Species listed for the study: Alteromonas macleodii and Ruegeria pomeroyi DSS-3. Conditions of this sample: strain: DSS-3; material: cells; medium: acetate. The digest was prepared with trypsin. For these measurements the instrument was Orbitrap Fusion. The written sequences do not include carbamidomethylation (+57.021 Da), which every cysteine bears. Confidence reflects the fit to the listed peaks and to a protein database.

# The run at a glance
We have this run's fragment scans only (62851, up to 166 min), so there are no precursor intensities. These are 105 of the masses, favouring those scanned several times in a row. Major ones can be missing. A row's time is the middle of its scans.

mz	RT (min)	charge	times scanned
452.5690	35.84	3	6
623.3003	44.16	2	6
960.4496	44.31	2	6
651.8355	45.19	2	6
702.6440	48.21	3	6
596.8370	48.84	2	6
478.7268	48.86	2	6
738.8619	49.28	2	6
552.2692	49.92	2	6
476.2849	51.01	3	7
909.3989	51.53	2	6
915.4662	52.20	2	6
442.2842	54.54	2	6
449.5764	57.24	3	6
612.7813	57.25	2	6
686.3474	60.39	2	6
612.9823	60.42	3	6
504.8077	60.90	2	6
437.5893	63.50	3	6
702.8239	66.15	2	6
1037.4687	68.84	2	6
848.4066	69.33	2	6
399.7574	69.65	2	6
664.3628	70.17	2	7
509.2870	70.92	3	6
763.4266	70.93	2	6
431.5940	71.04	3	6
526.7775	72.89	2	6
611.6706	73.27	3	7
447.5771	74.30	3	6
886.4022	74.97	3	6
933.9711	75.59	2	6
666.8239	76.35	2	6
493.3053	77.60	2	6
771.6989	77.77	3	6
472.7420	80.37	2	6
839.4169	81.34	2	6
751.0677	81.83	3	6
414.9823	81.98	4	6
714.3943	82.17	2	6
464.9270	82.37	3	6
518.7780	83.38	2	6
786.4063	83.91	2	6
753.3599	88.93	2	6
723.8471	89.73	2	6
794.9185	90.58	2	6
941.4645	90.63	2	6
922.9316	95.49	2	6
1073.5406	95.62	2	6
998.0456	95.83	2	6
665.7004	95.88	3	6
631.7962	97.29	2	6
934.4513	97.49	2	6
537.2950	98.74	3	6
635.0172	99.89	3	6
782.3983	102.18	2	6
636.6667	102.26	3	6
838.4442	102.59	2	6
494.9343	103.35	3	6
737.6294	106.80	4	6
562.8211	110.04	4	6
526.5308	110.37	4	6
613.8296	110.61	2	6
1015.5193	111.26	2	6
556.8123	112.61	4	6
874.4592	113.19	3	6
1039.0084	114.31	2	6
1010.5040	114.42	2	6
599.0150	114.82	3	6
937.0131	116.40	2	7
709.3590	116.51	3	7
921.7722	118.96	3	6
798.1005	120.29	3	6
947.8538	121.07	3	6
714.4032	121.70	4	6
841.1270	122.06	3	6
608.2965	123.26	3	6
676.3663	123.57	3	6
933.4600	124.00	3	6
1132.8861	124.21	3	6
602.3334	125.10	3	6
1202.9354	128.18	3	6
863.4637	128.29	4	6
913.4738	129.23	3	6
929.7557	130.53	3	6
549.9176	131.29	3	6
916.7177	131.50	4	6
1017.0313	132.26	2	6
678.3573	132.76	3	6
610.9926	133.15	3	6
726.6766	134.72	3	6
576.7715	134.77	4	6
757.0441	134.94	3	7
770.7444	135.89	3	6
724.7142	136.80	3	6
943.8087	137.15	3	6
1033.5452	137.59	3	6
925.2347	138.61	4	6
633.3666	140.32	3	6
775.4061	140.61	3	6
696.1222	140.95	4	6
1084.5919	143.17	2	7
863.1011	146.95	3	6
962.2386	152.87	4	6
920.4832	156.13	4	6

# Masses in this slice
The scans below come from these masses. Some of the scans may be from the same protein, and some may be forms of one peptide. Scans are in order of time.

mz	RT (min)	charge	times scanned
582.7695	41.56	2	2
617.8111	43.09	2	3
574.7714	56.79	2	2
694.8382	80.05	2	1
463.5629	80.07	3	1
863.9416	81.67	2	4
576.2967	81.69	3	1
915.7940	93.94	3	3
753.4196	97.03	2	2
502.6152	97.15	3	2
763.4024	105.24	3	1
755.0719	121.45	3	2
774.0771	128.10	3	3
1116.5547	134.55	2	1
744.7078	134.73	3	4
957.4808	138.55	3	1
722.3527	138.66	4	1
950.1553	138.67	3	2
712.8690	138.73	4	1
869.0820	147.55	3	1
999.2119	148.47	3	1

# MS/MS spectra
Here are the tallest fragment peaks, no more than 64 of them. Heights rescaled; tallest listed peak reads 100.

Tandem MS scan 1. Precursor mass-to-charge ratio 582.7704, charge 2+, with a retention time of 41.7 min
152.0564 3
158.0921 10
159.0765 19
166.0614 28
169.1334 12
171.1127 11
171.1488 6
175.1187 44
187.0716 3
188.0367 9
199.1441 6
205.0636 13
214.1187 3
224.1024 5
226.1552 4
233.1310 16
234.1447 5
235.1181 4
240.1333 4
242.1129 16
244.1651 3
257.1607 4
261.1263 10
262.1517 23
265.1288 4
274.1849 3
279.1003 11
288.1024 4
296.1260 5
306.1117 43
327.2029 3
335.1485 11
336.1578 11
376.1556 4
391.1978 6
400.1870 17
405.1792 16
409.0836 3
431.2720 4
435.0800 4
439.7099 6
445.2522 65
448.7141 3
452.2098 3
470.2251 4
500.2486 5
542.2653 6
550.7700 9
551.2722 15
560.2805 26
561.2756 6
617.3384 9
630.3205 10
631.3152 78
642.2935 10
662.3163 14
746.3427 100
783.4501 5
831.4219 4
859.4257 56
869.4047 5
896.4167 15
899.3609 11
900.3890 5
Assignments: 175.1187 [y1 +R] | 274.1849 [y2 +V] | 445.2522 [y4 +GN] | 560.2805 [y5 +D] | 631.3152 [y6 +A] | 746.3427 [y7 +D] | 859.4257 [y8 +L] | 159.0765 [b2 +TG] | 306.1117 [b3 +M[+15.9949]] | 158.0921 [y1-NH3] | 257.1607 [y2-NH3] | 542.2653 [y5-H2O] | 242.1129 [b3-CH4SO] | 288.1024 [b3-H2O] | 470.2251 [b5-CH4SO] | 550.7700 [precursor-CH4SO^2] | 187.0716 [int. DA] | 205.0636 [int. GM[+15.9949]] | 214.1187 [int. NV] | 233.1310 [int. M[+15.9949]L-CO] | 261.1263 [int. M[+15.9949]L] | 376.1556 [int. M[+15.9949]LD]
Suggested sequence: TGM[+15.9949]LDADGNVR
Chance of being right: 99%
Other candidates: n/a
From: Fumarylacetoacetate hydrolase family protein (SPO2435, Q5LQQ3)

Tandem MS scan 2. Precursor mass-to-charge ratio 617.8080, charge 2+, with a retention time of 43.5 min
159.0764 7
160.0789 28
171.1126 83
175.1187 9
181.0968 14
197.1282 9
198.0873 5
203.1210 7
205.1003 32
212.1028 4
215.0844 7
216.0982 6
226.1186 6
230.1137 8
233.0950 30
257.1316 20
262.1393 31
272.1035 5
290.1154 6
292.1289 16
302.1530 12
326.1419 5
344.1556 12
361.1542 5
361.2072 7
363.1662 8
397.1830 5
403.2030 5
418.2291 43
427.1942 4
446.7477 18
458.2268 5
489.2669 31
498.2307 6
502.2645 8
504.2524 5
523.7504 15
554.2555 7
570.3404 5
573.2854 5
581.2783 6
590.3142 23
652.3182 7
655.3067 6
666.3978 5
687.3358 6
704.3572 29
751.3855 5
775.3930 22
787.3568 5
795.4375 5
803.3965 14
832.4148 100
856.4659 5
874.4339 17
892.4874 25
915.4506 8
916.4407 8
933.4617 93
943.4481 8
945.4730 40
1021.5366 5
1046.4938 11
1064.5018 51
Assignments: 262.1393 [y2 +DK] | 361.2072 [y3 +V] | 418.2291 [y4 +G] | 489.2669 [y5 +A] | 590.3142 [y6 +T] | 704.3572 [y7 +N] | 775.3930 [y8 +A] | 832.4148 [y9 +G] | 933.4617 [y10 +T] | 1064.5018 [y11 +M] | 171.1126 [b2 +AV] | 302.1530 [b3 +M] | 403.2030 [b4 +T] | 573.2854 [y6-NH3] | 687.3358 [y7-NH3] | 915.4506 [y10-H2O] | 916.4407 [y10-NH3] | 458.2268 [y10-H2O^2] | 1046.4938 [y11-H2O] | 523.7504 [y11-H2O^2] | 159.0764 [int. TG] | 198.0873 [int. NT-H2O] | 205.1003 [int. MT-CO] | 212.1028 [int. TGA-H2O] | 215.0844 [int. MT-H2O] | 216.0982 [int. NT] | 230.1137 [int. TGA] | 233.0950 [int. MT] | 272.1035 [int. MTG-H2O] | 290.1154 [int. MTG] | 344.1556 [int. TGAN] | 361.1542 [int. MTGA]
Suggested sequence: AVMTGANTAGVDK
Chance of being right: 99%
Other candidates: n/a
From: NADH-quinone oxidoreductase subunit B (nuoB, Q5LPR4)

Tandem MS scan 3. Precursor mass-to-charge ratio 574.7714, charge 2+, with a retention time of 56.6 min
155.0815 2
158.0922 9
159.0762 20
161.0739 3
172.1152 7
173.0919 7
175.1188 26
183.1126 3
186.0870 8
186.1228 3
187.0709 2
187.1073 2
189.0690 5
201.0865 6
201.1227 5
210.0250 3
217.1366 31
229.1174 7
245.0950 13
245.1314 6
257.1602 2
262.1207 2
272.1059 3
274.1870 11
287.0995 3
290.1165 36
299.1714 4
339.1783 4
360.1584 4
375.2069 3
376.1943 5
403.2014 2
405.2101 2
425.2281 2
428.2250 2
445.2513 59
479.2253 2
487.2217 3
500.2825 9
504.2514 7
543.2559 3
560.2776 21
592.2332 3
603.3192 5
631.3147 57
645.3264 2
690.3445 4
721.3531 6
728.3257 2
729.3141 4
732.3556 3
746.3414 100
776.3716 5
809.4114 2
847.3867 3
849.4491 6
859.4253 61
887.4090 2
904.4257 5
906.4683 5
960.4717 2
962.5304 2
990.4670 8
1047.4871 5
Against scan 1, this peptide measures about 16.00 Da lighter. The peaks in common include that scan's b2, y1, y2, y4, y5, y6, y7 and y8. Moved by the same mass: scan 1's b3 to 290.1165.
Assignments: 175.1188 [y1 +R] | 274.1870 [y2 +V] | 445.2513 [y4 +GN] | 560.2776 [y5 +D] | 631.3147 [y6 +A] | 746.3414 [y7 +D] | 859.4253 [y8 +L] | 990.4670 [y9 +M] | 1047.4871 [y10 +G] | 159.0762 [b2 +TG] | 290.1165 [b3 +M] | 403.2014 [b4 +L] | 158.0922 [y1-NH3] | 257.1602 [y2-NH3] | 428.2250 [y4-NH3] | 543.2559 [y5-NH3] | 728.3257 [y7-H2O] | 729.3141 [y7-NH3] | 487.2217 [y9-NH3^2] | 272.1059 [b3-H2O] | 262.1207 [a3] | 375.2069 [a4] | 161.0739 [int. GM-CO] | 187.0709 [int. DA] | 189.0690 [int. GM] | 201.1227 [int. LD-CO] | 217.1366 [int. ML-CO] | 229.1174 [int. LD] | 245.1314 [int. ML] | 287.0995 [int. DGN] | 360.1584 [int. MLD]
Suggested sequence: TGMLDADGNVR
Chance of being right: 99%
Other candidates: n/a
From: Fumarylacetoacetate hydrolase family protein (SPO2435, Q5LQQ3)

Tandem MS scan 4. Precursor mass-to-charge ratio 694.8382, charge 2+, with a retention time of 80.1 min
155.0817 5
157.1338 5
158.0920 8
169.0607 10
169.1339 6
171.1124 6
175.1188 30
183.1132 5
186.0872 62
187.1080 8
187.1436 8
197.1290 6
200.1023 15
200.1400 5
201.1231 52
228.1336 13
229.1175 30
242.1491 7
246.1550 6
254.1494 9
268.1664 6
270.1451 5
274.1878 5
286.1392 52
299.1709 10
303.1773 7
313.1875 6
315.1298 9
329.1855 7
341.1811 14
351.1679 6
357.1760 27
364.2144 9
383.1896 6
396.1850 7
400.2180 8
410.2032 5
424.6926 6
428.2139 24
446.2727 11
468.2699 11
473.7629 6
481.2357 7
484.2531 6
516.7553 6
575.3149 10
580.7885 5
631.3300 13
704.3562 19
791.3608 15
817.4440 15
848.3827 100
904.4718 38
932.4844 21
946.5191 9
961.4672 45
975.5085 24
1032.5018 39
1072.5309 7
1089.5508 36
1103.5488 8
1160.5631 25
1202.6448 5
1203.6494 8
Assignments: 175.1188 [y1 +R] | 274.1878 [y2 +V] | 468.2699 [y4 +GH] | 631.3300 [y5 +Y] | 791.3608 [y6 +C] | 396.1850 [y6^2] | 848.3827 [y7 +G] | 424.6926 [y7^2] | 961.4672 [y8 +L] | 481.2357 [y8^2] | 1032.5018 [y9 +A] | 516.7553 [y9^2] | 1103.5488 [y10 +A] | 1160.5631 [y11 +G] | 580.7885 [y11^2] | 229.1175 [b2 +DL] | 286.1392 [b3 +G] | 357.1760 [b4 +A] | 428.2139 [b5 +A] | 158.0920 [y1-NH3] | 410.2032 [b5-H2O] | 201.1231 [a2] | 400.2180 [a5] | 171.1124 [int. LG] | 200.1023 [int. GAA] | 242.1491 [int. LGA] | 313.1875 [int. LGAA]
Suggested sequence: DLGAALGCYGHVR
Chance of being right: 99%
Other candidates: n/a
From: tRNA pseudouridine synthase B (truB, Q5LLT4)
Probable co-eluting peptide: ANINASIEESIAR, 2+, precursor 694.36. Ions: 186.0872 [b2] | 246.1550 [y2] | 299.1709 [b3] | 446.2727 [y4] | 484.2531 [b5] | 575.3149 [y5] | 704.3562 [y6] | 817.4440 [y7] | 904.4718 [y8] | 975.5085 [y9] | 1089.5508 [y10] | 1202.6448 [y11]

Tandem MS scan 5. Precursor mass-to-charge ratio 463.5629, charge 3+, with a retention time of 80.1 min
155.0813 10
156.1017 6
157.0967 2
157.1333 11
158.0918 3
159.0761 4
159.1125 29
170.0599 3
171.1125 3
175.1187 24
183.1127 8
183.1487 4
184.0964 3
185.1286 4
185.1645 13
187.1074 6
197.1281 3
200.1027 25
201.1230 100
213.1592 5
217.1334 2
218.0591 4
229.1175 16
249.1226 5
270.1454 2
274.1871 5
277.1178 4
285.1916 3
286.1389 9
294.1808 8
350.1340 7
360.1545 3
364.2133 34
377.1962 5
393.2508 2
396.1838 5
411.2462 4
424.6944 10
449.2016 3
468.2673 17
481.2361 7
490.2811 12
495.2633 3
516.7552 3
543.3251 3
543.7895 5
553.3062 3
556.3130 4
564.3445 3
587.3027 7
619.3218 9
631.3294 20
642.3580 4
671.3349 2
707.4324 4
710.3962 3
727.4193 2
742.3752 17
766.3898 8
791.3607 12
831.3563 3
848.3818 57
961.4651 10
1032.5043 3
Same neutral mass as scan 4, at another charge and at about the same time. The peaks in common include that scan's y6, y6^2, y7, y7^2, y8, y8^2, y9 and y9^2.
Assignments: 175.1187 [y1 +R] | 274.1871 [y2 +V] | 411.2462 [y3 +H] | 468.2673 [y4 +G] | 631.3294 [y5 +Y] | 791.3607 [y6 +C] | 396.1838 [y6^2] | 848.3818 [y7 +G] | 424.6944 [y7^2] | 961.4651 [y8 +L] | 481.2361 [y8^2] | 1032.5043 [y9 +A] | 516.7552 [y9^2] | 229.1175 [b2 +DL] | 286.1389 [b3 +G] | 158.0918 [y1-NH3] | 831.3563 [y7-NH3] | 201.1230 [a2] | 157.1333 [int. AL-CO] | 171.1125 [int. LG] | 185.1286 [int. AL] | 200.1027 [int. GAA] | 218.0591 [int. GC]
Suggested sequence: DLGAALGCYGHVR
Chance of being right: 99%
Other candidates: n/a
From: tRNA pseudouridine synthase B (truB, Q5LLT4)
Probable co-eluting peptide: SAFELAMR, 2+, precursor 462.73. Ions: 159.0761 [b2] | 377.1962 [y3] | 490.2811 [y4] | 619.3218 [y5] | 766.3898 [y6]

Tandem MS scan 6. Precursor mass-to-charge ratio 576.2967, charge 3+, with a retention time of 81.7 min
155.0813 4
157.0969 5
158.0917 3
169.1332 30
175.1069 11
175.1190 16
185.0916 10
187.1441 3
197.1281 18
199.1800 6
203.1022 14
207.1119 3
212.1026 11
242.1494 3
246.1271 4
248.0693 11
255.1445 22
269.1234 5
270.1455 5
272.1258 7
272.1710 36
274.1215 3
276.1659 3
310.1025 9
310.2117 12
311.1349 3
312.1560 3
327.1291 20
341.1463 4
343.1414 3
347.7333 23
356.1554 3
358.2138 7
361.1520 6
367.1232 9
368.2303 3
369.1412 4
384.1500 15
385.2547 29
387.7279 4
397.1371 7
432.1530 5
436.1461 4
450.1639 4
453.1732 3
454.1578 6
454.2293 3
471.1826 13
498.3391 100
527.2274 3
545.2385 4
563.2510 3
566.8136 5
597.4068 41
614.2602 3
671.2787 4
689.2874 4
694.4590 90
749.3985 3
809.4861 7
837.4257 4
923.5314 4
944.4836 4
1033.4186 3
Assignments: 175.1190 [y1 +R] | 272.1710 [y2 +P] | 385.2547 [y3 +I] | 498.3391 [y4 +I] | 597.4068 [y5 +V] | 694.4590 [y6 +P] | 347.7333 [y6^2] | 809.4861 [y7 +D] | 923.5314 [y8 +N] | 203.1022 [b2 +TT] | 450.1639 [b4 +SC] | 563.2510 [b5 +L] | 1033.4186 [b10] | 158.0917 [y1-NH3] | 255.1445 [y2-NH3] | 368.2303 [y3-NH3] | 185.0916 [b2-H2O] | 272.1258 [b3-H2O] | 432.1530 [b4-H2O] | 545.2385 [b5-H2O] | 689.2874 [b7-H2O] | 175.1069 [a2] | 155.0813 [int. GP] | 169.1332 [int. PV-CO] | 197.1281 [int. PV] | 212.1026 [int. PN] | 246.1271 [int. CL-CO] | 248.0693 [int. SC] | 269.1234 [int. GPN] | 274.1215 [int. CL] | 310.2117 [int. PVI] | 312.1560 [int. DPV] | 327.1291 [int. PND] | 343.1414 [int. SCL-H2O] | 356.1554 [int. SGPN] | 361.1520 [int. SCL] | 384.1500 [int. GPND]
Suggested sequence: TTSCLSGPNDPVIIPR
Chance of being right: 99%
Other candidates: n/a
From: Fumarylacetoacetate hydrolase family protein (SPO2435, Q5LQQ3)

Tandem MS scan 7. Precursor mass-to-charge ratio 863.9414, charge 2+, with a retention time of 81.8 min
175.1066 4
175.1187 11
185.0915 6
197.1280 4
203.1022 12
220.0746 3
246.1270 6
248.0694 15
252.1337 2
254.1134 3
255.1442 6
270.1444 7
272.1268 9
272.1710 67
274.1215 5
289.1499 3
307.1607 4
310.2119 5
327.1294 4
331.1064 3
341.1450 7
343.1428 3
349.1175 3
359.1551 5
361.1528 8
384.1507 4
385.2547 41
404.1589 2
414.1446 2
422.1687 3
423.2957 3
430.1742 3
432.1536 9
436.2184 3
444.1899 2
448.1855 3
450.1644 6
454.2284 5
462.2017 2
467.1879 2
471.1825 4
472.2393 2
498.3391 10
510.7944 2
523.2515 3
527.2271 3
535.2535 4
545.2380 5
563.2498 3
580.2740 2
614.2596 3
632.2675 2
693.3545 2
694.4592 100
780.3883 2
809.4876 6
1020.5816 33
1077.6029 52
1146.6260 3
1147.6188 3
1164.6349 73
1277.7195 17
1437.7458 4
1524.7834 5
The same neutral mass as scan 6, in a different charge state and at about the same time. Recurring here: that scan's b4, b5, y1, y2, y3, y4, y6 and y7.
Assignments: 175.1187 [y1 +R] | 272.1710 [y2 +P] | 385.2547 [y3 +I] | 498.3391 [y4 +I] | 694.4592 [y6 +PV] | 809.4876 [y7 +D] | 1020.5816 [y9 +PN] | 510.7944 [y9^2] | 1077.6029 [y10 +G] | 1164.6349 [y11 +S] | 1277.7195 [y12 +L] | 1437.7458 [y13 +C] | 1524.7834 [y14 +S] | 203.1022 [b2 +TT] | 450.1644 [b4 +SC] | 563.2498 [b5 +L] | 255.1442 [y2-NH3] | 1146.6260 [y11-H2O] | 1147.6188 [y11-NH3] | 185.0915 [b2-H2O] | 272.1268 [b3-H2O] | 432.1536 [b4-H2O] | 545.2380 [b5-H2O] | 632.2675 [b6-H2O] | 175.1066 [a2] | 422.1687 [a4] | 535.2535 [a5] | 197.1280 [int. PV] | 220.0746 [int. SC-CO] | 246.1270 [int. CL-CO] | 248.0694 [int. SC] | 274.1215 [int. CL] | 310.2119 [int. PVI] | 327.1294 [int. PND] | 331.1064 [int. TSC-H2O] | 343.1428 [int. SCL-H2O] | 349.1175 [int. TSC] | 361.1528 [int. SCL] | 384.1507 [int. GPND] | 423.2957 [int. PVII] | 448.1855 [int. SCLS] | 462.2017 [int. TSCL] | 523.2515 [int. PNDPV]
Suggested sequence: TTSCLSGPNDPVIIPR
Chance of being right: 99%
Other candidates: n/a
From: Fumarylacetoacetate hydrolase family protein (SPO2435, Q5LQQ3)

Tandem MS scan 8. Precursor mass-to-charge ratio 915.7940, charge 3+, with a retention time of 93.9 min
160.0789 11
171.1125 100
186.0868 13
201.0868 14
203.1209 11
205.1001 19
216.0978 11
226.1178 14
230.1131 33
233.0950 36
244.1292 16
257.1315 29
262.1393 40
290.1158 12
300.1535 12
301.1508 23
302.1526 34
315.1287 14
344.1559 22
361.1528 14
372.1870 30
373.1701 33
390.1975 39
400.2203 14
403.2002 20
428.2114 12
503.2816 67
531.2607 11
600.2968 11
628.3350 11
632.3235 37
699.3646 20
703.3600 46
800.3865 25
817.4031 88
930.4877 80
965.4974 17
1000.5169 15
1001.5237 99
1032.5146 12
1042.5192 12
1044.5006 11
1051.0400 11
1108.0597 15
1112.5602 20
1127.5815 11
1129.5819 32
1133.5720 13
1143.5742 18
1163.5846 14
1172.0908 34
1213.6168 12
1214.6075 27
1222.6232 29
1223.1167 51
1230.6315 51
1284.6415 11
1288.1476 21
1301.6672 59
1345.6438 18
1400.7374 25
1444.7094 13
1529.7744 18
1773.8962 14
Relative to scan 2, this peptide measures about 1510.76 Da heavier. Recurring here: that scan's b2, b3, b4 and y2.
Assignments: 262.1393 [y2 +DK] | 390.1975 [y3 +Q] | 503.2816 [y4 +L] | 632.3235 [y5 +E] | 703.3600 [y6 +A] | 930.4877 [y8 +LN] | 1001.5237 [y9 +A] | 1129.5819 [y10 +Q] | 1230.6315 [y11 +T] | 1301.6672 [y12 +A] | 1400.7374 [y13 +V] | 1529.7744 [y14 +E] | 1000.5169 [y19^2] | 1051.0400 [y20^2 +T] | 1108.0597 [y21^2 +N] | 1143.5742 [y22^2 +A] | 1172.0908 [y23^2 +G] | 1222.6232 [y24^2 +T] | 171.1125 [b2 +AV] | 302.1526 [b3 +M] | 403.2002 [b4 +T] | 531.2607 [b6 +GA] | 1345.6438 [b14] | 1444.7094 [b15 +V] | 244.1292 [y2-H2O] | 372.1870 [y3-H2O] | 373.1701 [y3-NH3] | 1112.5602 [y10-NH3] | 1284.6415 [y12-NH3] | 1042.5192 [y20-NH3^2] | 1163.5846 [y23-NH3^2] | 186.0868 [int. AN] | 201.0868 [int. AE] | 205.1001 [int. MT-CO] | 216.0978 [int. NT] | 230.1131 [int. TQ] | 233.0950 [int. MT] | 290.1158 [int. MTG] | 300.1535 [int. EVA] | 301.1508 [int. ATQ] | 315.1287 [int. NAE] | 344.1559 [int. TGAN] | 361.1528 [int. MTGA] | 400.2203 [int. GVDK] | 428.2114 [int. LNAE] | 1223.1167 [y24^2 iso1]
Suggested sequence: AVMTGANTAGVDKEVATQALNAELQDK
Chance of being right: 99%
Other candidates: n/a
From: NADH-quinone oxidoreductase subunit B (nuoB, Q5LPR4)

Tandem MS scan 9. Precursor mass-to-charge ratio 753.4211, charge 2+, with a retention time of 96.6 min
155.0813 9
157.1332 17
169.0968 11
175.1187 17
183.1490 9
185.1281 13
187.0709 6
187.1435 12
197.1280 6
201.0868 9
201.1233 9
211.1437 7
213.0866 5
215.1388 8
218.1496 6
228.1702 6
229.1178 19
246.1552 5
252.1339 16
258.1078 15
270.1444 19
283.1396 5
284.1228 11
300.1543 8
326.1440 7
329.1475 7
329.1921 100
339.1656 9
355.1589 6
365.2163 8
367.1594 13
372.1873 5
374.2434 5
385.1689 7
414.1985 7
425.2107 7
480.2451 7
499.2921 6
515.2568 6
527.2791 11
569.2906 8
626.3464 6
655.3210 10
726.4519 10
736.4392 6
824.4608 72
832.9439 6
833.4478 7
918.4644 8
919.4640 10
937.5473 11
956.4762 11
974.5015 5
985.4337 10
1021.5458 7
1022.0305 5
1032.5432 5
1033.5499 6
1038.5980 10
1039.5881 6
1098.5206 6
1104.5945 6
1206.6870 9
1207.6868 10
Assignments: 175.1187 [y1 +R] | 329.1921 [y3 +PG] | 515.2568 [y5 +AD] | 824.4608 [y8 +PLV] | 937.5473 [y9 +L] | 1038.5980 [y10 +T] | 1206.6870 [y12 +PA] | 185.1281 [b2 +AI] | 300.1543 [b3 +D] | 569.2906 [b6 +PAT] | 157.1332 [a2] | 252.1339 [int. PAT-H2O] | 270.1444 [int. PAT] | 284.1228 [int. DPA] | 385.1689 [int. DPAT] | 1207.6868 [y12 iso1]
Suggested sequence: AIDPATLPLVADPGR
Chance of being right: 99%
Other candidates: n/a
From: Fumarylacetoacetate hydrolase family protein (SPO2435, Q5LQQ3)
Probable co-eluting peptide: TSHVPLEPGMILSNEPGYYR, 3+, precursor 754.04. Ions: 326.1440 [b3] | 425.2107 [b4] | 655.3210 [y5] | 918.4644 [b9] | 985.4337 [y8] | 1098.5206 [y9]

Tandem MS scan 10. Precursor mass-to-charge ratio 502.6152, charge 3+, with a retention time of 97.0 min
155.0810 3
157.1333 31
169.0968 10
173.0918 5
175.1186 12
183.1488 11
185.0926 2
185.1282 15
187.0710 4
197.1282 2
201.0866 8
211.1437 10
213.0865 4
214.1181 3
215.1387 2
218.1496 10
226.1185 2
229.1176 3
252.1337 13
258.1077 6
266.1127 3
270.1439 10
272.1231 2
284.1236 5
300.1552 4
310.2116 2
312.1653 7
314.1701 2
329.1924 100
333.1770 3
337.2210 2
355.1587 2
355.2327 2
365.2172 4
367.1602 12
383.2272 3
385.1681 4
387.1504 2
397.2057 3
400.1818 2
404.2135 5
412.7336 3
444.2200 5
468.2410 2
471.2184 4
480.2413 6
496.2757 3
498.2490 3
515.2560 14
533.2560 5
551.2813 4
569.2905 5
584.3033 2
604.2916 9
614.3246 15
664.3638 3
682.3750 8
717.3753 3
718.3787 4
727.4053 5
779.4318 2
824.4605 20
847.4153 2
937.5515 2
The same neutral mass as scan 9, at another charge and at about the same time. Recurring here: that scan's b2, b3, b6, y1, y3, y5, y8 and y9.
Assignments: 175.1186 [y1 +R] | 329.1924 [y3 +PG] | 444.2200 [y4 +D] | 515.2560 [y5 +A] | 614.3246 [y6 +V] | 727.4053 [y7 +L] | 824.4605 [y8 +P] | 412.7336 [y8^2] | 937.5515 [y9 +L] | 185.1282 [b2 +AI] | 300.1552 [b3 +D] | 397.2057 [b4 +P] | 468.2410 [b5 +A] | 569.2905 [b6 +T] | 682.3750 [b7 +L] | 779.4318 [b8 +P] | 312.1653 [y3-NH3] | 551.2813 [b6-H2O] | 664.3638 [b7-H2O] | 157.1333 [a2] | 155.0810 [int. PG] | 169.0968 [int. PA] | 173.0918 [int. AT] | 183.1488 [int. LP-CO] | 185.0926 [int. DP-CO] | 187.0710 [int. AD] | 197.1282 [int. TL-H2O] | 211.1437 [int. LP] | 213.0865 [int. DP] | 215.1387 [int. TL] | 229.1176 [int. ID] | 252.1337 [int. PAT-H2O] | 270.1439 [int. PAT] | 284.1236 [int. DPA] | 310.2116 [int. PLV] | 383.2272 [int. PATL] | 385.1681 [int. DPAT] | 496.2757 [int. PLVAD]
Suggested sequence: AIDPATLPLVADPGR
Chance of being right: 99%
Other candidates: n/a
From: Fumarylacetoacetate hydrolase family protein (SPO2435, Q5LQQ3)

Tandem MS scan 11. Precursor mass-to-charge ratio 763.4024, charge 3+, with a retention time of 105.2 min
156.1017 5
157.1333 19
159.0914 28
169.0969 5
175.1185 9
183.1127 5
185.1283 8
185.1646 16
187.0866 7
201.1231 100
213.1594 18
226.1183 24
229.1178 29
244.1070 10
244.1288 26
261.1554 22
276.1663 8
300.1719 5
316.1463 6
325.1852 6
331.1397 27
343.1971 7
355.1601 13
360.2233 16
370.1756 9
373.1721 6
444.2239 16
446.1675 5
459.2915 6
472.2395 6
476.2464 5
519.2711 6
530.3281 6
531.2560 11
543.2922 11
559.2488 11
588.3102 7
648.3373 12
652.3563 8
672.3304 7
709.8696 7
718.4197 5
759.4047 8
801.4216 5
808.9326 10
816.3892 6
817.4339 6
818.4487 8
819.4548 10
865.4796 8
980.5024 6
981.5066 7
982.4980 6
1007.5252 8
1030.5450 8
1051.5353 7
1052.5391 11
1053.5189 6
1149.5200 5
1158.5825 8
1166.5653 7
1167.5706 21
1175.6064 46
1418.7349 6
Assignments: 261.1554 [y2 +NK] | 360.2233 [y3 +V] | 459.2915 [y4 +V] | 530.3281 [y5 +A] | 819.4548 [y8 +TST] | 1007.5252 [y10 +GM] | 1175.6064 [y12 +PA] | 588.3102 [y12^2] | 652.3563 [y13^2 +K] | 1418.7349 [y14 +D] | 709.8696 [y14^2] | 759.4047 [y15^2 +V] | 808.9326 [y16^2 +V] | 865.4796 [y17^2 +L] | 1030.5450 [y20^2 +SGW] | 229.1178 [b2 +DI] | 316.1463 [b3 +S] | 373.1721 [b4 +G] | 559.2488 [b5 +W] | 672.3304 [b6 +L] | 244.1288 [y2-NH3] | 343.1971 [y3-NH3] | 1158.5825 [y12-NH3] | 355.1601 [b4-H2O] | 201.1231 [a2] | 531.2560 [a5] | 169.0969 [int. PA] | 185.1646 [int. LV-CO] | 213.1594 [int. LV] | 226.1183 [int. PAG] | 244.1070 [int. GW] | 300.1719 [int. WL] | 331.1397 [int. SGW] | 444.2239 [int. ISGW] | 159.0914 [immonium W]
Suggested sequence: DISGWLVVDKPAGMTSTAVVNK
Chance of being right: 99%
Other candidates: n/a
From: tRNA pseudouridine synthase B (truB, Q5LLT4)
Probable co-eluting peptide: DLKDAYDLIAETR, 2+, precursor 761.89. Ions: 175.1185 [y1] | 276.1663 [y2] | 472.2395 [b4] | 476.2464 [y4] | 980.5024 [y8] | 1051.5353 [y9] | 1166.5653 [y10]

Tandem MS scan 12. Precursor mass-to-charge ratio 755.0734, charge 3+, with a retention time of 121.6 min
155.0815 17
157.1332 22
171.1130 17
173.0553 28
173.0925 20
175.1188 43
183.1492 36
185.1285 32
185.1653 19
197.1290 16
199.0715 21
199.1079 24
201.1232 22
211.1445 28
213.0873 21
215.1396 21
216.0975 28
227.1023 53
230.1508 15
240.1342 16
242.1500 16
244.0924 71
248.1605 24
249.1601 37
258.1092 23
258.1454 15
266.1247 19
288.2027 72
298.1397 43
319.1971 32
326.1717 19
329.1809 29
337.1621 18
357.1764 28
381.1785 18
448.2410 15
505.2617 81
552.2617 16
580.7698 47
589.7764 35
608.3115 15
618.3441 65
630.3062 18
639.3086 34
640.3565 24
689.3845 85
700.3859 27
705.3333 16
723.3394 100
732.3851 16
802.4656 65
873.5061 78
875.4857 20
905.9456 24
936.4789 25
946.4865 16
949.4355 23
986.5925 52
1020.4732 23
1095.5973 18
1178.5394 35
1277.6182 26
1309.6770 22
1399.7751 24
Assignments: 248.1605 [y2 +TK] | 319.1971 [y3 +A] | 448.2410 [y4 +E] | 505.2617 [y5 +G] | 618.3441 [y6 +L] | 689.3845 [y7 +A] | 802.4656 [y8 +I] | 873.5061 [y9 +A] | 986.5925 [y10 +L] | 266.1247 [b3 +AGH] | 337.1621 [b4 +A] | 608.3115 [b7 +GTL] | 723.3394 [b8 +D] | 949.4355 [b10 +PE] | 1020.4732 [b11 +A] | 1178.5394 [b13 +TG] | 589.7764 [b13^2] | 1277.6182 [b14 +V] | 639.3086 [b14^2] | 230.1508 [y2-H2O] | 705.3333 [b8-H2O] | 552.2617 [b12-H2O^2] | 580.7698 [b13-H2O^2] | 630.3062 [b14-H2O^2] | 155.0815 [int. AT-H2O] | 157.1332 [int. LA-CO] | 171.1130 [int. LG] | 173.0925 [int. AT] | 185.1285 [int. LA] | 197.1290 [int. TL-H2O] | 199.1079 [int. PE-CO] | 213.0873 [int. DP] | 215.1396 [int. TL] | 227.1023 [int. PE] | 240.1342 [int. TGV-H2O] | 242.1500 [int. ALG] | 258.1092 [int. GEA] | 258.1454 [int. TGV] | 298.1397 [int. PEA] | 326.1717 [int. LDP] | 329.1809 [int. ATGV]
Suggested sequence: AGHAGTLDPEATGVLAIALGEATK
Chance of being right: 90%
Other candidates: n/a
From: tRNA pseudouridine synthase B (truB, Q5LLT4)

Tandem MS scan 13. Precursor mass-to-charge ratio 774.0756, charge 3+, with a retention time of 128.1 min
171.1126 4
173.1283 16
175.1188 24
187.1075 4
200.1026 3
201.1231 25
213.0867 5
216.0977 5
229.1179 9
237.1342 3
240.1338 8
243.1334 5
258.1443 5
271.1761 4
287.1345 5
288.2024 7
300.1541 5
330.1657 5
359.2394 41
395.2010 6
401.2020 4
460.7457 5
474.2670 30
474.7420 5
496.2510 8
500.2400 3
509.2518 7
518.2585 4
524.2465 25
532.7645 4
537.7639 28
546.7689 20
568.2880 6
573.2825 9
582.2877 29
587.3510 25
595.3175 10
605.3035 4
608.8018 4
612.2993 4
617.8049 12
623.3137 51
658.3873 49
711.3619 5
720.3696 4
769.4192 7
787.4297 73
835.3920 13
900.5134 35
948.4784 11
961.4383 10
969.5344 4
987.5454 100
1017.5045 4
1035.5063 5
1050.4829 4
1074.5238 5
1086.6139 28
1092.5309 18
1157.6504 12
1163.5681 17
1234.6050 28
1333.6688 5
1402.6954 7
Assignments: 175.1188 [y1 +R] | 288.2024 [y2 +L] | 359.2394 [y3 +A] | 474.2670 [y4 +D] | 587.3510 [y5 +L] | 658.3873 [y6 +A] | 787.4297 [y7 +E] | 900.5134 [y8 +I] | 987.5454 [y9 +S] | 1086.6139 [y10 +V] | 1157.6504 [y11 +A] | 229.1179 [b2 +DL] | 524.2465 [b5 +SAH] | 623.3137 [b6 +V] | 720.3696 [b7 +P] | 835.3920 [b8 +D] | 948.4784 [b9 +L] | 474.7420 [b9^2] | 1035.5063 [b10 +S] | 518.2585 [b10^2] | 1092.5309 [b11 +G] | 546.7689 [b11^2] | 1163.5681 [b12 +A] | 582.2877 [b12^2] | 1234.6050 [b13 +A] | 617.8049 [b13^2] | 1333.6688 [b14 +V] | 271.1761 [y2-NH3] | 769.4192 [y7-H2O] | 969.5344 [y9-H2O] | 605.3035 [b6-H2O] | 1017.5045 [b10-H2O] | 509.2518 [b10-H2O^2] | 1074.5238 [b11-H2O] | 537.7639 [b11-H2O^2] | 573.2825 [b12-H2O^2] | 608.8018 [b13-H2O^2] | 1402.6954 [b15-H2O] | 201.1231 [a2] | 496.2510 [a5] | 595.3175 [a6] | 171.1126 [int. AV] | 187.1075 [int. VS] | 200.1026 [int. GAA] | 213.0867 [int. PD] | 216.0977 [int. SGA] | 237.1342 [int. HV] | 240.1338 [int. LSG-H2O] | 243.1334 [int. IE] | 258.1443 [int. LSG] | 287.1345 [int. SGAA] | 300.1541 [int. ALD] | 330.1657 [int. SIE] | 395.2010 [int. SAHV] | 401.2020 [int. SIEA]
Suggested sequence: DLSAHVPDLSGAAVSIEALDALR
Chance of being right: 99%
Other candidates: n/a
From: Fumarylacetoacetate hydrolase family protein (SPO2435, Q5LQQ3)

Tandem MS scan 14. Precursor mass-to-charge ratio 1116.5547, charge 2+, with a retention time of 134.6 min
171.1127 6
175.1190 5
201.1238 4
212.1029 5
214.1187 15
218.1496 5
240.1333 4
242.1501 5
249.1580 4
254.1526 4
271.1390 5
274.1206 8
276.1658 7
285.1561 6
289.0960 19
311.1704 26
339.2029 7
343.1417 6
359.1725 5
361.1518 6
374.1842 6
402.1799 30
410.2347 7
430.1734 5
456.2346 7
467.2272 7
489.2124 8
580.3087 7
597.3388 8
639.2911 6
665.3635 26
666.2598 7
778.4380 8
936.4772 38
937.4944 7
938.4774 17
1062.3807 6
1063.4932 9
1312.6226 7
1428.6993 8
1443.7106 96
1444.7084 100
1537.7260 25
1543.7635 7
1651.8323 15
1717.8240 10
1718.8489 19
Assignments: 218.1496 [y2 +AK] | 665.3635 [y6] | 938.4774 [y8 +CI] | 1443.7106 [y12] | 171.1127 [b2 +IG] | 242.1501 [b3 +A] | 402.1799 [b4 +C] | 201.1238 [y2-NH3] | 1718.8489 [b16-H2O] | 374.1842 [a4] | 285.1561 [int. GLN] | 289.0960 [int. GAC] | 311.1704 [int. VPN] | 343.1417 [int. CLS-H2O] | 359.1725 [int. PNF] | 361.1518 [int. CLS] | 1444.7084 [y12 iso1]
Suggested sequence: IGACLSSVPNFFCIGLNYAK as its M+1 isotope
Chance of being right: 45%
Other candidates: IGACLSSVPN[+0.9840]FFCIGLNYAK (45%)
From: Fumarylacetoacetate hydrolase family protein (SPO2435, Q5LQQ3)

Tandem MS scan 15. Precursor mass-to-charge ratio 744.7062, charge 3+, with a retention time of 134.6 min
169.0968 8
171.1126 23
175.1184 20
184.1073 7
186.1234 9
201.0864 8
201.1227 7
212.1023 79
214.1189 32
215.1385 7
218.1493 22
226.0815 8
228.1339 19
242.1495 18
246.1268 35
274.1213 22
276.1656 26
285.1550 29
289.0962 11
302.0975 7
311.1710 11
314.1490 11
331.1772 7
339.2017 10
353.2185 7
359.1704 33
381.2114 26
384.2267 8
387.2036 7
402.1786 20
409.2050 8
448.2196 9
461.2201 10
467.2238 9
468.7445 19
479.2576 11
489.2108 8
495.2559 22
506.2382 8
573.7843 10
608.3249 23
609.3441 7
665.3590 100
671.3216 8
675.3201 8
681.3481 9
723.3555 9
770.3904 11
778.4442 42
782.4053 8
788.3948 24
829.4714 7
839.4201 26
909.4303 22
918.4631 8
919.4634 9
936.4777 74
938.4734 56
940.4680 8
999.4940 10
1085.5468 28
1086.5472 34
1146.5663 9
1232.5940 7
Assignments: 218.1493 [y2 +AK] | 381.2114 [y3 +Y] | 495.2559 [y4 +N] | 665.3590 [y6 +GL] | 778.4442 [y7 +I] | 938.4734 [y8 +C] | 1085.5468 [y9 +F] | 171.1126 [b2 +IG] | 242.1495 [b3 +A] | 402.1786 [b4 +C] | 788.3948 [b8] | 999.4940 [b10 +PN] | 1146.5663 [b11 +F] | 201.1227 [y2-NH3] | 671.3216 [b7-H2O] | 770.3904 [b8-H2O] | 285.1550 [int. GLN] | 289.0962 [int. GAC] | 311.1710 [int. VPN] | 359.1704 [int. PNF] | 448.2196 [int. GLNY] | 506.2382 [int. PNFF] | 1086.5472 [y9 iso1]
Suggested sequence: IGACLSSVPNFFCIGLNYAK as its M+1 isotope
Chance of being right: 99%
Other candidates: n/a
From: Fumarylacetoacetate hydrolase family protein (SPO2435, Q5LQQ3)

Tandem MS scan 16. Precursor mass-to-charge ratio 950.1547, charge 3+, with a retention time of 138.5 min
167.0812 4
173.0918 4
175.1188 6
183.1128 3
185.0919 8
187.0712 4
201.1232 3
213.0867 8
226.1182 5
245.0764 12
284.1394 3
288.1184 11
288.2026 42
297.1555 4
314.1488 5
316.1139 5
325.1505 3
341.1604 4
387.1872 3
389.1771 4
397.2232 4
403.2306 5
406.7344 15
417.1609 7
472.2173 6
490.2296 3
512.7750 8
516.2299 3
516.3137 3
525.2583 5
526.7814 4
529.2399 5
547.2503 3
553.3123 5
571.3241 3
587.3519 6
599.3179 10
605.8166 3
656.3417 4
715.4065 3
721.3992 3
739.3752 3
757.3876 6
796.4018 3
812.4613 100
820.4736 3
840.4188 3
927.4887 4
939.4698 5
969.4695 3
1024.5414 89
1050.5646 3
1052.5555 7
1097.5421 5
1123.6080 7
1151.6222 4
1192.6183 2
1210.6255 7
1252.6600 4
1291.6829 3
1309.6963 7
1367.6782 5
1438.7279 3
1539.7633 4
Assignments: 175.1188 [y1 +R] | 288.2026 [y2 +L] | 403.2306 [y3 +D] | 516.3137 [y4 +L] | 587.3519 [y5 +A] | 715.4065 [y6 +Q] | 812.4613 [y7 +P] | 406.7344 [y7^2] | 927.4887 [y8 +D] | 1024.5414 [y9 +P] | 512.7750 [y9^2] | 1123.6080 [y10 +V] | 1252.6600 [y11 +E] | 1367.6782 [y12 +D] | 1438.7279 [y13 +A] | 1539.7633 [y14 +T] | 490.2296 [b5] | 547.2503 [b6 +G] | 757.3876 [b8 +PI] | 1097.5421 [b11 +GPW] | 1210.6255 [b12 +L] | 1309.6963 [b13 +V] | 325.1505 [b4-H2O] | 472.2173 [b5-H2O] | 529.2399 [b6-H2O] | 739.3752 [b8-H2O] | 796.4018 [b9-H2O] | 1192.6183 [b12-H2O] | 1291.6829 [b13-H2O] | 167.0812 [int. PS-H2O] | 173.0918 [int. TA] | 183.1128 [int. VT-H2O] | 185.0919 [int. PS] | 187.0712 [int. AD] | 201.1232 [int. VT] | 213.0867 [int. PD] | 226.1182 [int. PQ] | 245.0764 [int. DE] | 284.1394 [int. PW] | 288.1184 [int. TAD] | 297.1555 [int. PQA] | 316.1139 [int. ADE] | 341.1604 [int. GPW] | 387.1872 [int. VTAD] | 397.2232 [int. PWL] | 417.1609 [int. TADE] | 599.3179 [int. PSFGPI]
Suggested sequence: SAPSFGPIGPWLVTADEVPDPQALDLR
Chance of being right: 99%
Other candidates: n/a
From: Fumarylacetoacetate hydrolase family protein (SPO2435, Q5LQQ3)

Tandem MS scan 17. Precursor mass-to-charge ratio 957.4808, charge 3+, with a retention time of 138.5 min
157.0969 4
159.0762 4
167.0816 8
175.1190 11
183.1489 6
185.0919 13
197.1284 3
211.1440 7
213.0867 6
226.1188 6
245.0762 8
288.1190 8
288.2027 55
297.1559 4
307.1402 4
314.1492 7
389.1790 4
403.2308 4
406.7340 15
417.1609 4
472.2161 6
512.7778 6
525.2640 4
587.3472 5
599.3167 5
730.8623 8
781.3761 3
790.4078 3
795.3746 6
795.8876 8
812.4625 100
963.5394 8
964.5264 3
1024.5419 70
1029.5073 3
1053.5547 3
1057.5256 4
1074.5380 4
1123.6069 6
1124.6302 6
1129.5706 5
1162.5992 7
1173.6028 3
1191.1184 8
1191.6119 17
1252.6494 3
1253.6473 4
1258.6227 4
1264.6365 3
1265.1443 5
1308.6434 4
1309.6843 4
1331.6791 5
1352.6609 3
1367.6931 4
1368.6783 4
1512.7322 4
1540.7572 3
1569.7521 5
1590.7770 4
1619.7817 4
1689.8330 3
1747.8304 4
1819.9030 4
Relative to scan 16, this peptide measures about 21.98 Da heavier. The peaks in common include that scan's y3, y5, y7, y7^2, y9, y9^2, y10 and y11.
Assignments: 175.1190 [y1 +R] | 288.2027 [y2 +L] | 403.2308 [y3 +D] | 587.3472 [y5 +AL] | 812.4625 [y7 +PQ] | 406.7340 [y7^2] | 1024.5419 [y9 +PD] | 512.7778 [y9^2] | 1123.6069 [y10 +V] | 1252.6494 [y11 +E] | 730.8623 [y13^2 +AD[+21.9819]] | 781.3761 [y14^2 +T] | 1057.5256 [y19^2] | 1162.5992 [y21^2 +PI] | 1191.1184 [y22^2 +G] | 1264.6365 [y23^2 +F] | 159.0762 [b2 +SA] | 1309.6843 [b13] | 1747.8304 [b17] | 472.2161 [b5-H2O] | 157.0969 [int. PS-CO] | 167.0816 [int. PS-H2O] | 183.1489 [int. PI-CO] | 185.0919 [int. PS] | 197.1284 [int. VP] | 211.1440 [int. PI] | 213.0867 [int. PD] | 226.1188 [int. PQ] | 297.1559 [int. PQA] | 389.1790 [int. PSFG] | 525.2640 [int. PQALD] | 599.3167 [int. PSFGPI] | 1191.6119 [y22^2 iso1] | 1253.6473 [y11 iso1] | 1265.1443 [y23^2 iso1]
Suggested sequence: SAPSFGPIGPWLVTADEVPDPQALDLR plus a sodium ion in place of a proton (+21.982 Da), site not determined
Chance of being right: 90%
Other candidates: n/a
From: Fumarylacetoacetate hydrolase family protein (SPO2435, Q5LQQ3)

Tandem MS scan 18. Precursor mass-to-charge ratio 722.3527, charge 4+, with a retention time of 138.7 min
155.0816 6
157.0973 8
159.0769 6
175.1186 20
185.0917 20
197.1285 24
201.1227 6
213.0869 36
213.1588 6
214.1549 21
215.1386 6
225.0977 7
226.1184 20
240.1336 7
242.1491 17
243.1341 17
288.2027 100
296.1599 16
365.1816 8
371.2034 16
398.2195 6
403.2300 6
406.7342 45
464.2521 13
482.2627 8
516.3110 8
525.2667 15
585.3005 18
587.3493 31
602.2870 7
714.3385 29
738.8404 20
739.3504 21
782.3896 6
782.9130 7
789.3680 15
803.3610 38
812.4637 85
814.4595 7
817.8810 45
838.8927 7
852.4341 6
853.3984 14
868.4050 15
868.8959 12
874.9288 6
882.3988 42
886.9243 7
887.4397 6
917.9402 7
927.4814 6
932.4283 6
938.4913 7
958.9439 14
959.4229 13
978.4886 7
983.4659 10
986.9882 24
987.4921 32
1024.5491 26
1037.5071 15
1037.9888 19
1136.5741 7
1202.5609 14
Assignments: 175.1186 [y1 +R] | 288.2027 [y2 +L] | 403.2300 [y3 +D] | 516.3110 [y4 +L] | 587.3493 [y5 +A] | 812.4637 [y7 +PQ] | 406.7342 [y7^2] | 927.4814 [y8 +D] | 464.2521 [y8^2] | 1024.5491 [y9 +P] | 738.8404 [y13^2] | 789.3680 [y14^2 +T] | 838.8927 [y15^2 +V] | 159.0769 [b2 +SA] | 398.2195 [y7-NH3^2] | 886.9243 [y16-NH3^2] | 525.2667 [int. PQALD]
Suggested sequence: SAPSFGPIGPWLVTADEVPDPQALDLR with a calcium ion in place of two protons (+37.947 Da) (unlocalised)
Chance of being right: 40%
Other candidates: n/a
From: Fumarylacetoacetate hydrolase family protein (SPO2435, Q5LQQ3), if the peptide is right

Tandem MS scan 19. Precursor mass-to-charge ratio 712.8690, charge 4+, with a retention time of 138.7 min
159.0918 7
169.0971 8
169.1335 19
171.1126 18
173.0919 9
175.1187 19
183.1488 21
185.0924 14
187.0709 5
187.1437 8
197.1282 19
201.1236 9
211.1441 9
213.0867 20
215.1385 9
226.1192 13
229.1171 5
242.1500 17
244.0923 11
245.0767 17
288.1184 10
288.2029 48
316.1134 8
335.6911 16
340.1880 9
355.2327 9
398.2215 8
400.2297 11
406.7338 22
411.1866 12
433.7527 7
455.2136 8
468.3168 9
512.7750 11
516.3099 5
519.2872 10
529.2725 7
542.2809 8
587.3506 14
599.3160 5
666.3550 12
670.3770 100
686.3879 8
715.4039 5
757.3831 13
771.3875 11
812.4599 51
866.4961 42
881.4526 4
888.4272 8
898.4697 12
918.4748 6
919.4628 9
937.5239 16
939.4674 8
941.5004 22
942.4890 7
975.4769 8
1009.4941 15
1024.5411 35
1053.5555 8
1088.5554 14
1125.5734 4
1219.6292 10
The same neutral mass as scan 16, at another charge and at about the same time. Recurring here: that scan's y2, y4, y5, y6, y7, y7^2, y9 and y9^2.
Assignments: 175.1187 [y1 +R] | 288.2029 [y2 +L] | 516.3099 [y4 +LD] | 587.3506 [y5 +A] | 715.4039 [y6 +Q] | 812.4599 [y7 +P] | 406.7338 [y7^2] | 1024.5411 [y9 +PD] | 512.7750 [y9^2] | 757.3831 [b8] | 398.2215 [y7-NH3^2] | 288.1184 [int. TAD] | 316.1134 [int. ADE] | 599.3160 [int. PSFGPI] | 159.0918 [immonium W]
Suggested sequence: SAPSFGPIGPWLVTADEVPDPQALDLR
Chance of being right: 90%
Other candidates: n/a
From: Fumarylacetoacetate hydrolase family protein (SPO2435, Q5LQQ3)

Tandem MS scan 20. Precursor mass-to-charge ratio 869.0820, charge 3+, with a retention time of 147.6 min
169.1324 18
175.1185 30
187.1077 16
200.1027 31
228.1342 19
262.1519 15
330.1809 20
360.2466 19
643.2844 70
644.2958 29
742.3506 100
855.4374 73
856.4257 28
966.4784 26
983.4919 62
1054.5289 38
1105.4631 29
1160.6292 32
Assignments: 175.1185 [y1 +R] | 262.1519 [y2 +S] | 643.2844 [y5 +SYM] | 742.3506 [y6 +V] | 855.4374 [y7 +I] | 983.4919 [y8 +Q] | 1054.5289 [y9 +A] | 966.4784 [y8-NH3] | 187.1077 [int. SV] | 200.1027 [int. AQ] | 228.1342 [int. VQ]
Suggested sequence: VVQDSNTDDMIFSVAQIVSYMSR
Chance of being right: 90%
Other candidates: n/a
From: Fumarylacetoacetate hydrolase family protein (SPO2435, Q5LQQ3)

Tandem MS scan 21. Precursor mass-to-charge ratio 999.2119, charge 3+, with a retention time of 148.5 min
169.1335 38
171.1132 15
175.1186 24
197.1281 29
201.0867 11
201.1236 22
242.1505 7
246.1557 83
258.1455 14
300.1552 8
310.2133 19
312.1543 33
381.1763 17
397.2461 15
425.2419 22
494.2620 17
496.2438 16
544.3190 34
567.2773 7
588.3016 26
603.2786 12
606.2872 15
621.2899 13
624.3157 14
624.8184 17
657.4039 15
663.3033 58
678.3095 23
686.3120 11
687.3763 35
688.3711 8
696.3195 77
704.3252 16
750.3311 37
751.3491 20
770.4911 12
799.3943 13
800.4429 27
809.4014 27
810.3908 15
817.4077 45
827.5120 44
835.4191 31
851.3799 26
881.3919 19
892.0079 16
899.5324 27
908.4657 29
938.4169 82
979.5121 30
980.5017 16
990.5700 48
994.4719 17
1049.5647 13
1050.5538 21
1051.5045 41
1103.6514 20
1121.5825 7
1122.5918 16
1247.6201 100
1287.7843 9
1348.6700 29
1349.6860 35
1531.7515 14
Assignments: 175.1186 [y1 +R] | 544.3190 [y4 +QLQ] | 657.4039 [y5 +L] | 770.4911 [y6 +L] | 827.5120 [y7 +G] | 990.5700 [y8 +Y] | 1103.6514 [y9 +L] | 1287.7843 [y11 +AL] | 892.0079 [y16^2] | 310.2133 [b3 +IVP] | 800.4429 [b7] | 899.5324 [b8 +V]
Suggested sequence: IVPVDIYVPGCPPTAEALLYGLLQLQR
Chance of being right: 90%
Other candidates: n/a
From: NADH-quinone oxidoreductase subunit B (nuoB, Q5LPR4)

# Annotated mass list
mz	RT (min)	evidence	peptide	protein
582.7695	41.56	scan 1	TGM[+15.9949]LDADGNVR	Fumarylacetoacetate hydrolase family protein (Q5LQQ3)
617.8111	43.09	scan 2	AVMTGANTAGVDK	nuoB
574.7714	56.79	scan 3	TGMLDADGNVR	Fumarylacetoacetate hydrolase family protein (Q5LQQ3)
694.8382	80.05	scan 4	DLGAALGCYGHVR	truB
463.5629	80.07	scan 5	DLGAALGCYGHVR	truB
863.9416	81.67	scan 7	TTSCLSGPNDPVIIPR	Fumarylacetoacetate hydrolase family protein (Q5LQQ3)
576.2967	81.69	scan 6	TTSCLSGPNDPVIIPR	Fumarylacetoacetate hydrolase family protein (Q5LQQ3)
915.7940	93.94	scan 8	AVMTGANTAGVDKEVATQALNAELQDK	nuoB
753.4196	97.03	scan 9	AIDPATLPLVADPGR	Fumarylacetoacetate hydrolase family protein (Q5LQQ3)
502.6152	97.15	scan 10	AIDPATLPLVADPGR	Fumarylacetoacetate hydrolase family protein (Q5LQQ3)
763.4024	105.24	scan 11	DISGWLVVDKPAGMTSTAVVNK	truB
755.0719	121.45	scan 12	AGHAGTLDPEATGVLAIALGEATK	truB
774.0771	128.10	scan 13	DLSAHVPDLSGAAVSIEALDALR	Fumarylacetoacetate hydrolase family protein (Q5LQQ3)
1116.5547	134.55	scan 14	IGACLSSVPNFFCIGLNYAK as its M+1 isotope (uncertain)	Fumarylacetoacetate hydrolase family protein (Q5LQQ3)
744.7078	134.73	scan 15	IGACLSSVPNFFCIGLNYAK as its M+1 isotope	Fumarylacetoacetate hydrolase family protein (Q5LQQ3)
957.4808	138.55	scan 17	SAPSFGPIGPWLVTADEVPDPQALDLR with a sodium ion in place of a proton (+21.982 Da) (unlocalised)	Fumarylacetoacetate hydrolase family protein (Q5LQQ3)
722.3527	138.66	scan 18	SAPSFGPIGPWLVTADEVPDPQALDLR + a calcium ion in place of two protons (+37.947 Da) (site open) (only a guess)	Fumarylacetoacetate hydrolase family protein (Q5LQQ3), if the peptide is right
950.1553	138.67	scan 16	SAPSFGPIGPWLVTADEVPDPQALDLR	Fumarylacetoacetate hydrolase family protein (Q5LQQ3)
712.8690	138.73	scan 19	SAPSFGPIGPWLVTADEVPDPQALDLR	Fumarylacetoacetate hydrolase family protein (Q5LQQ3)
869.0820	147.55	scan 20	VVQDSNTDDMIFSVAQIVSYMSR	Fumarylacetoacetate hydrolase family protein (Q5LQQ3)
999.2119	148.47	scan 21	IVPVDIYVPGCPPTAEALLYGLLQLQR	nuoB

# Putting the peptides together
- Scans 1, 3, 6, 7, 9, 10, 13, 14, 15, 16, 17, 19 and 20: 7 peptides of Fumarylacetoacetate hydrolase family protein (SPO2435, Q5LQQ3). These scans cover residues 14-82, 101-116, 174-200 and 207-229 of its 281 residues. Scan 18 may belong here too.
- Scans 2, 8 and 21: 3 peptides of NADH-quinone oxidoreductase subunit B (nuoB, Q5LPR4). These scans cover residues 2-28 and 141-167 of its 177 residues.
- Scans 4, 5, 11 and 12: 3 peptides of tRNA pseudouridine synthase B (truB, Q5LLT4). These scans cover residues 9-30, 40-63 and 186-198 of its 303 residues.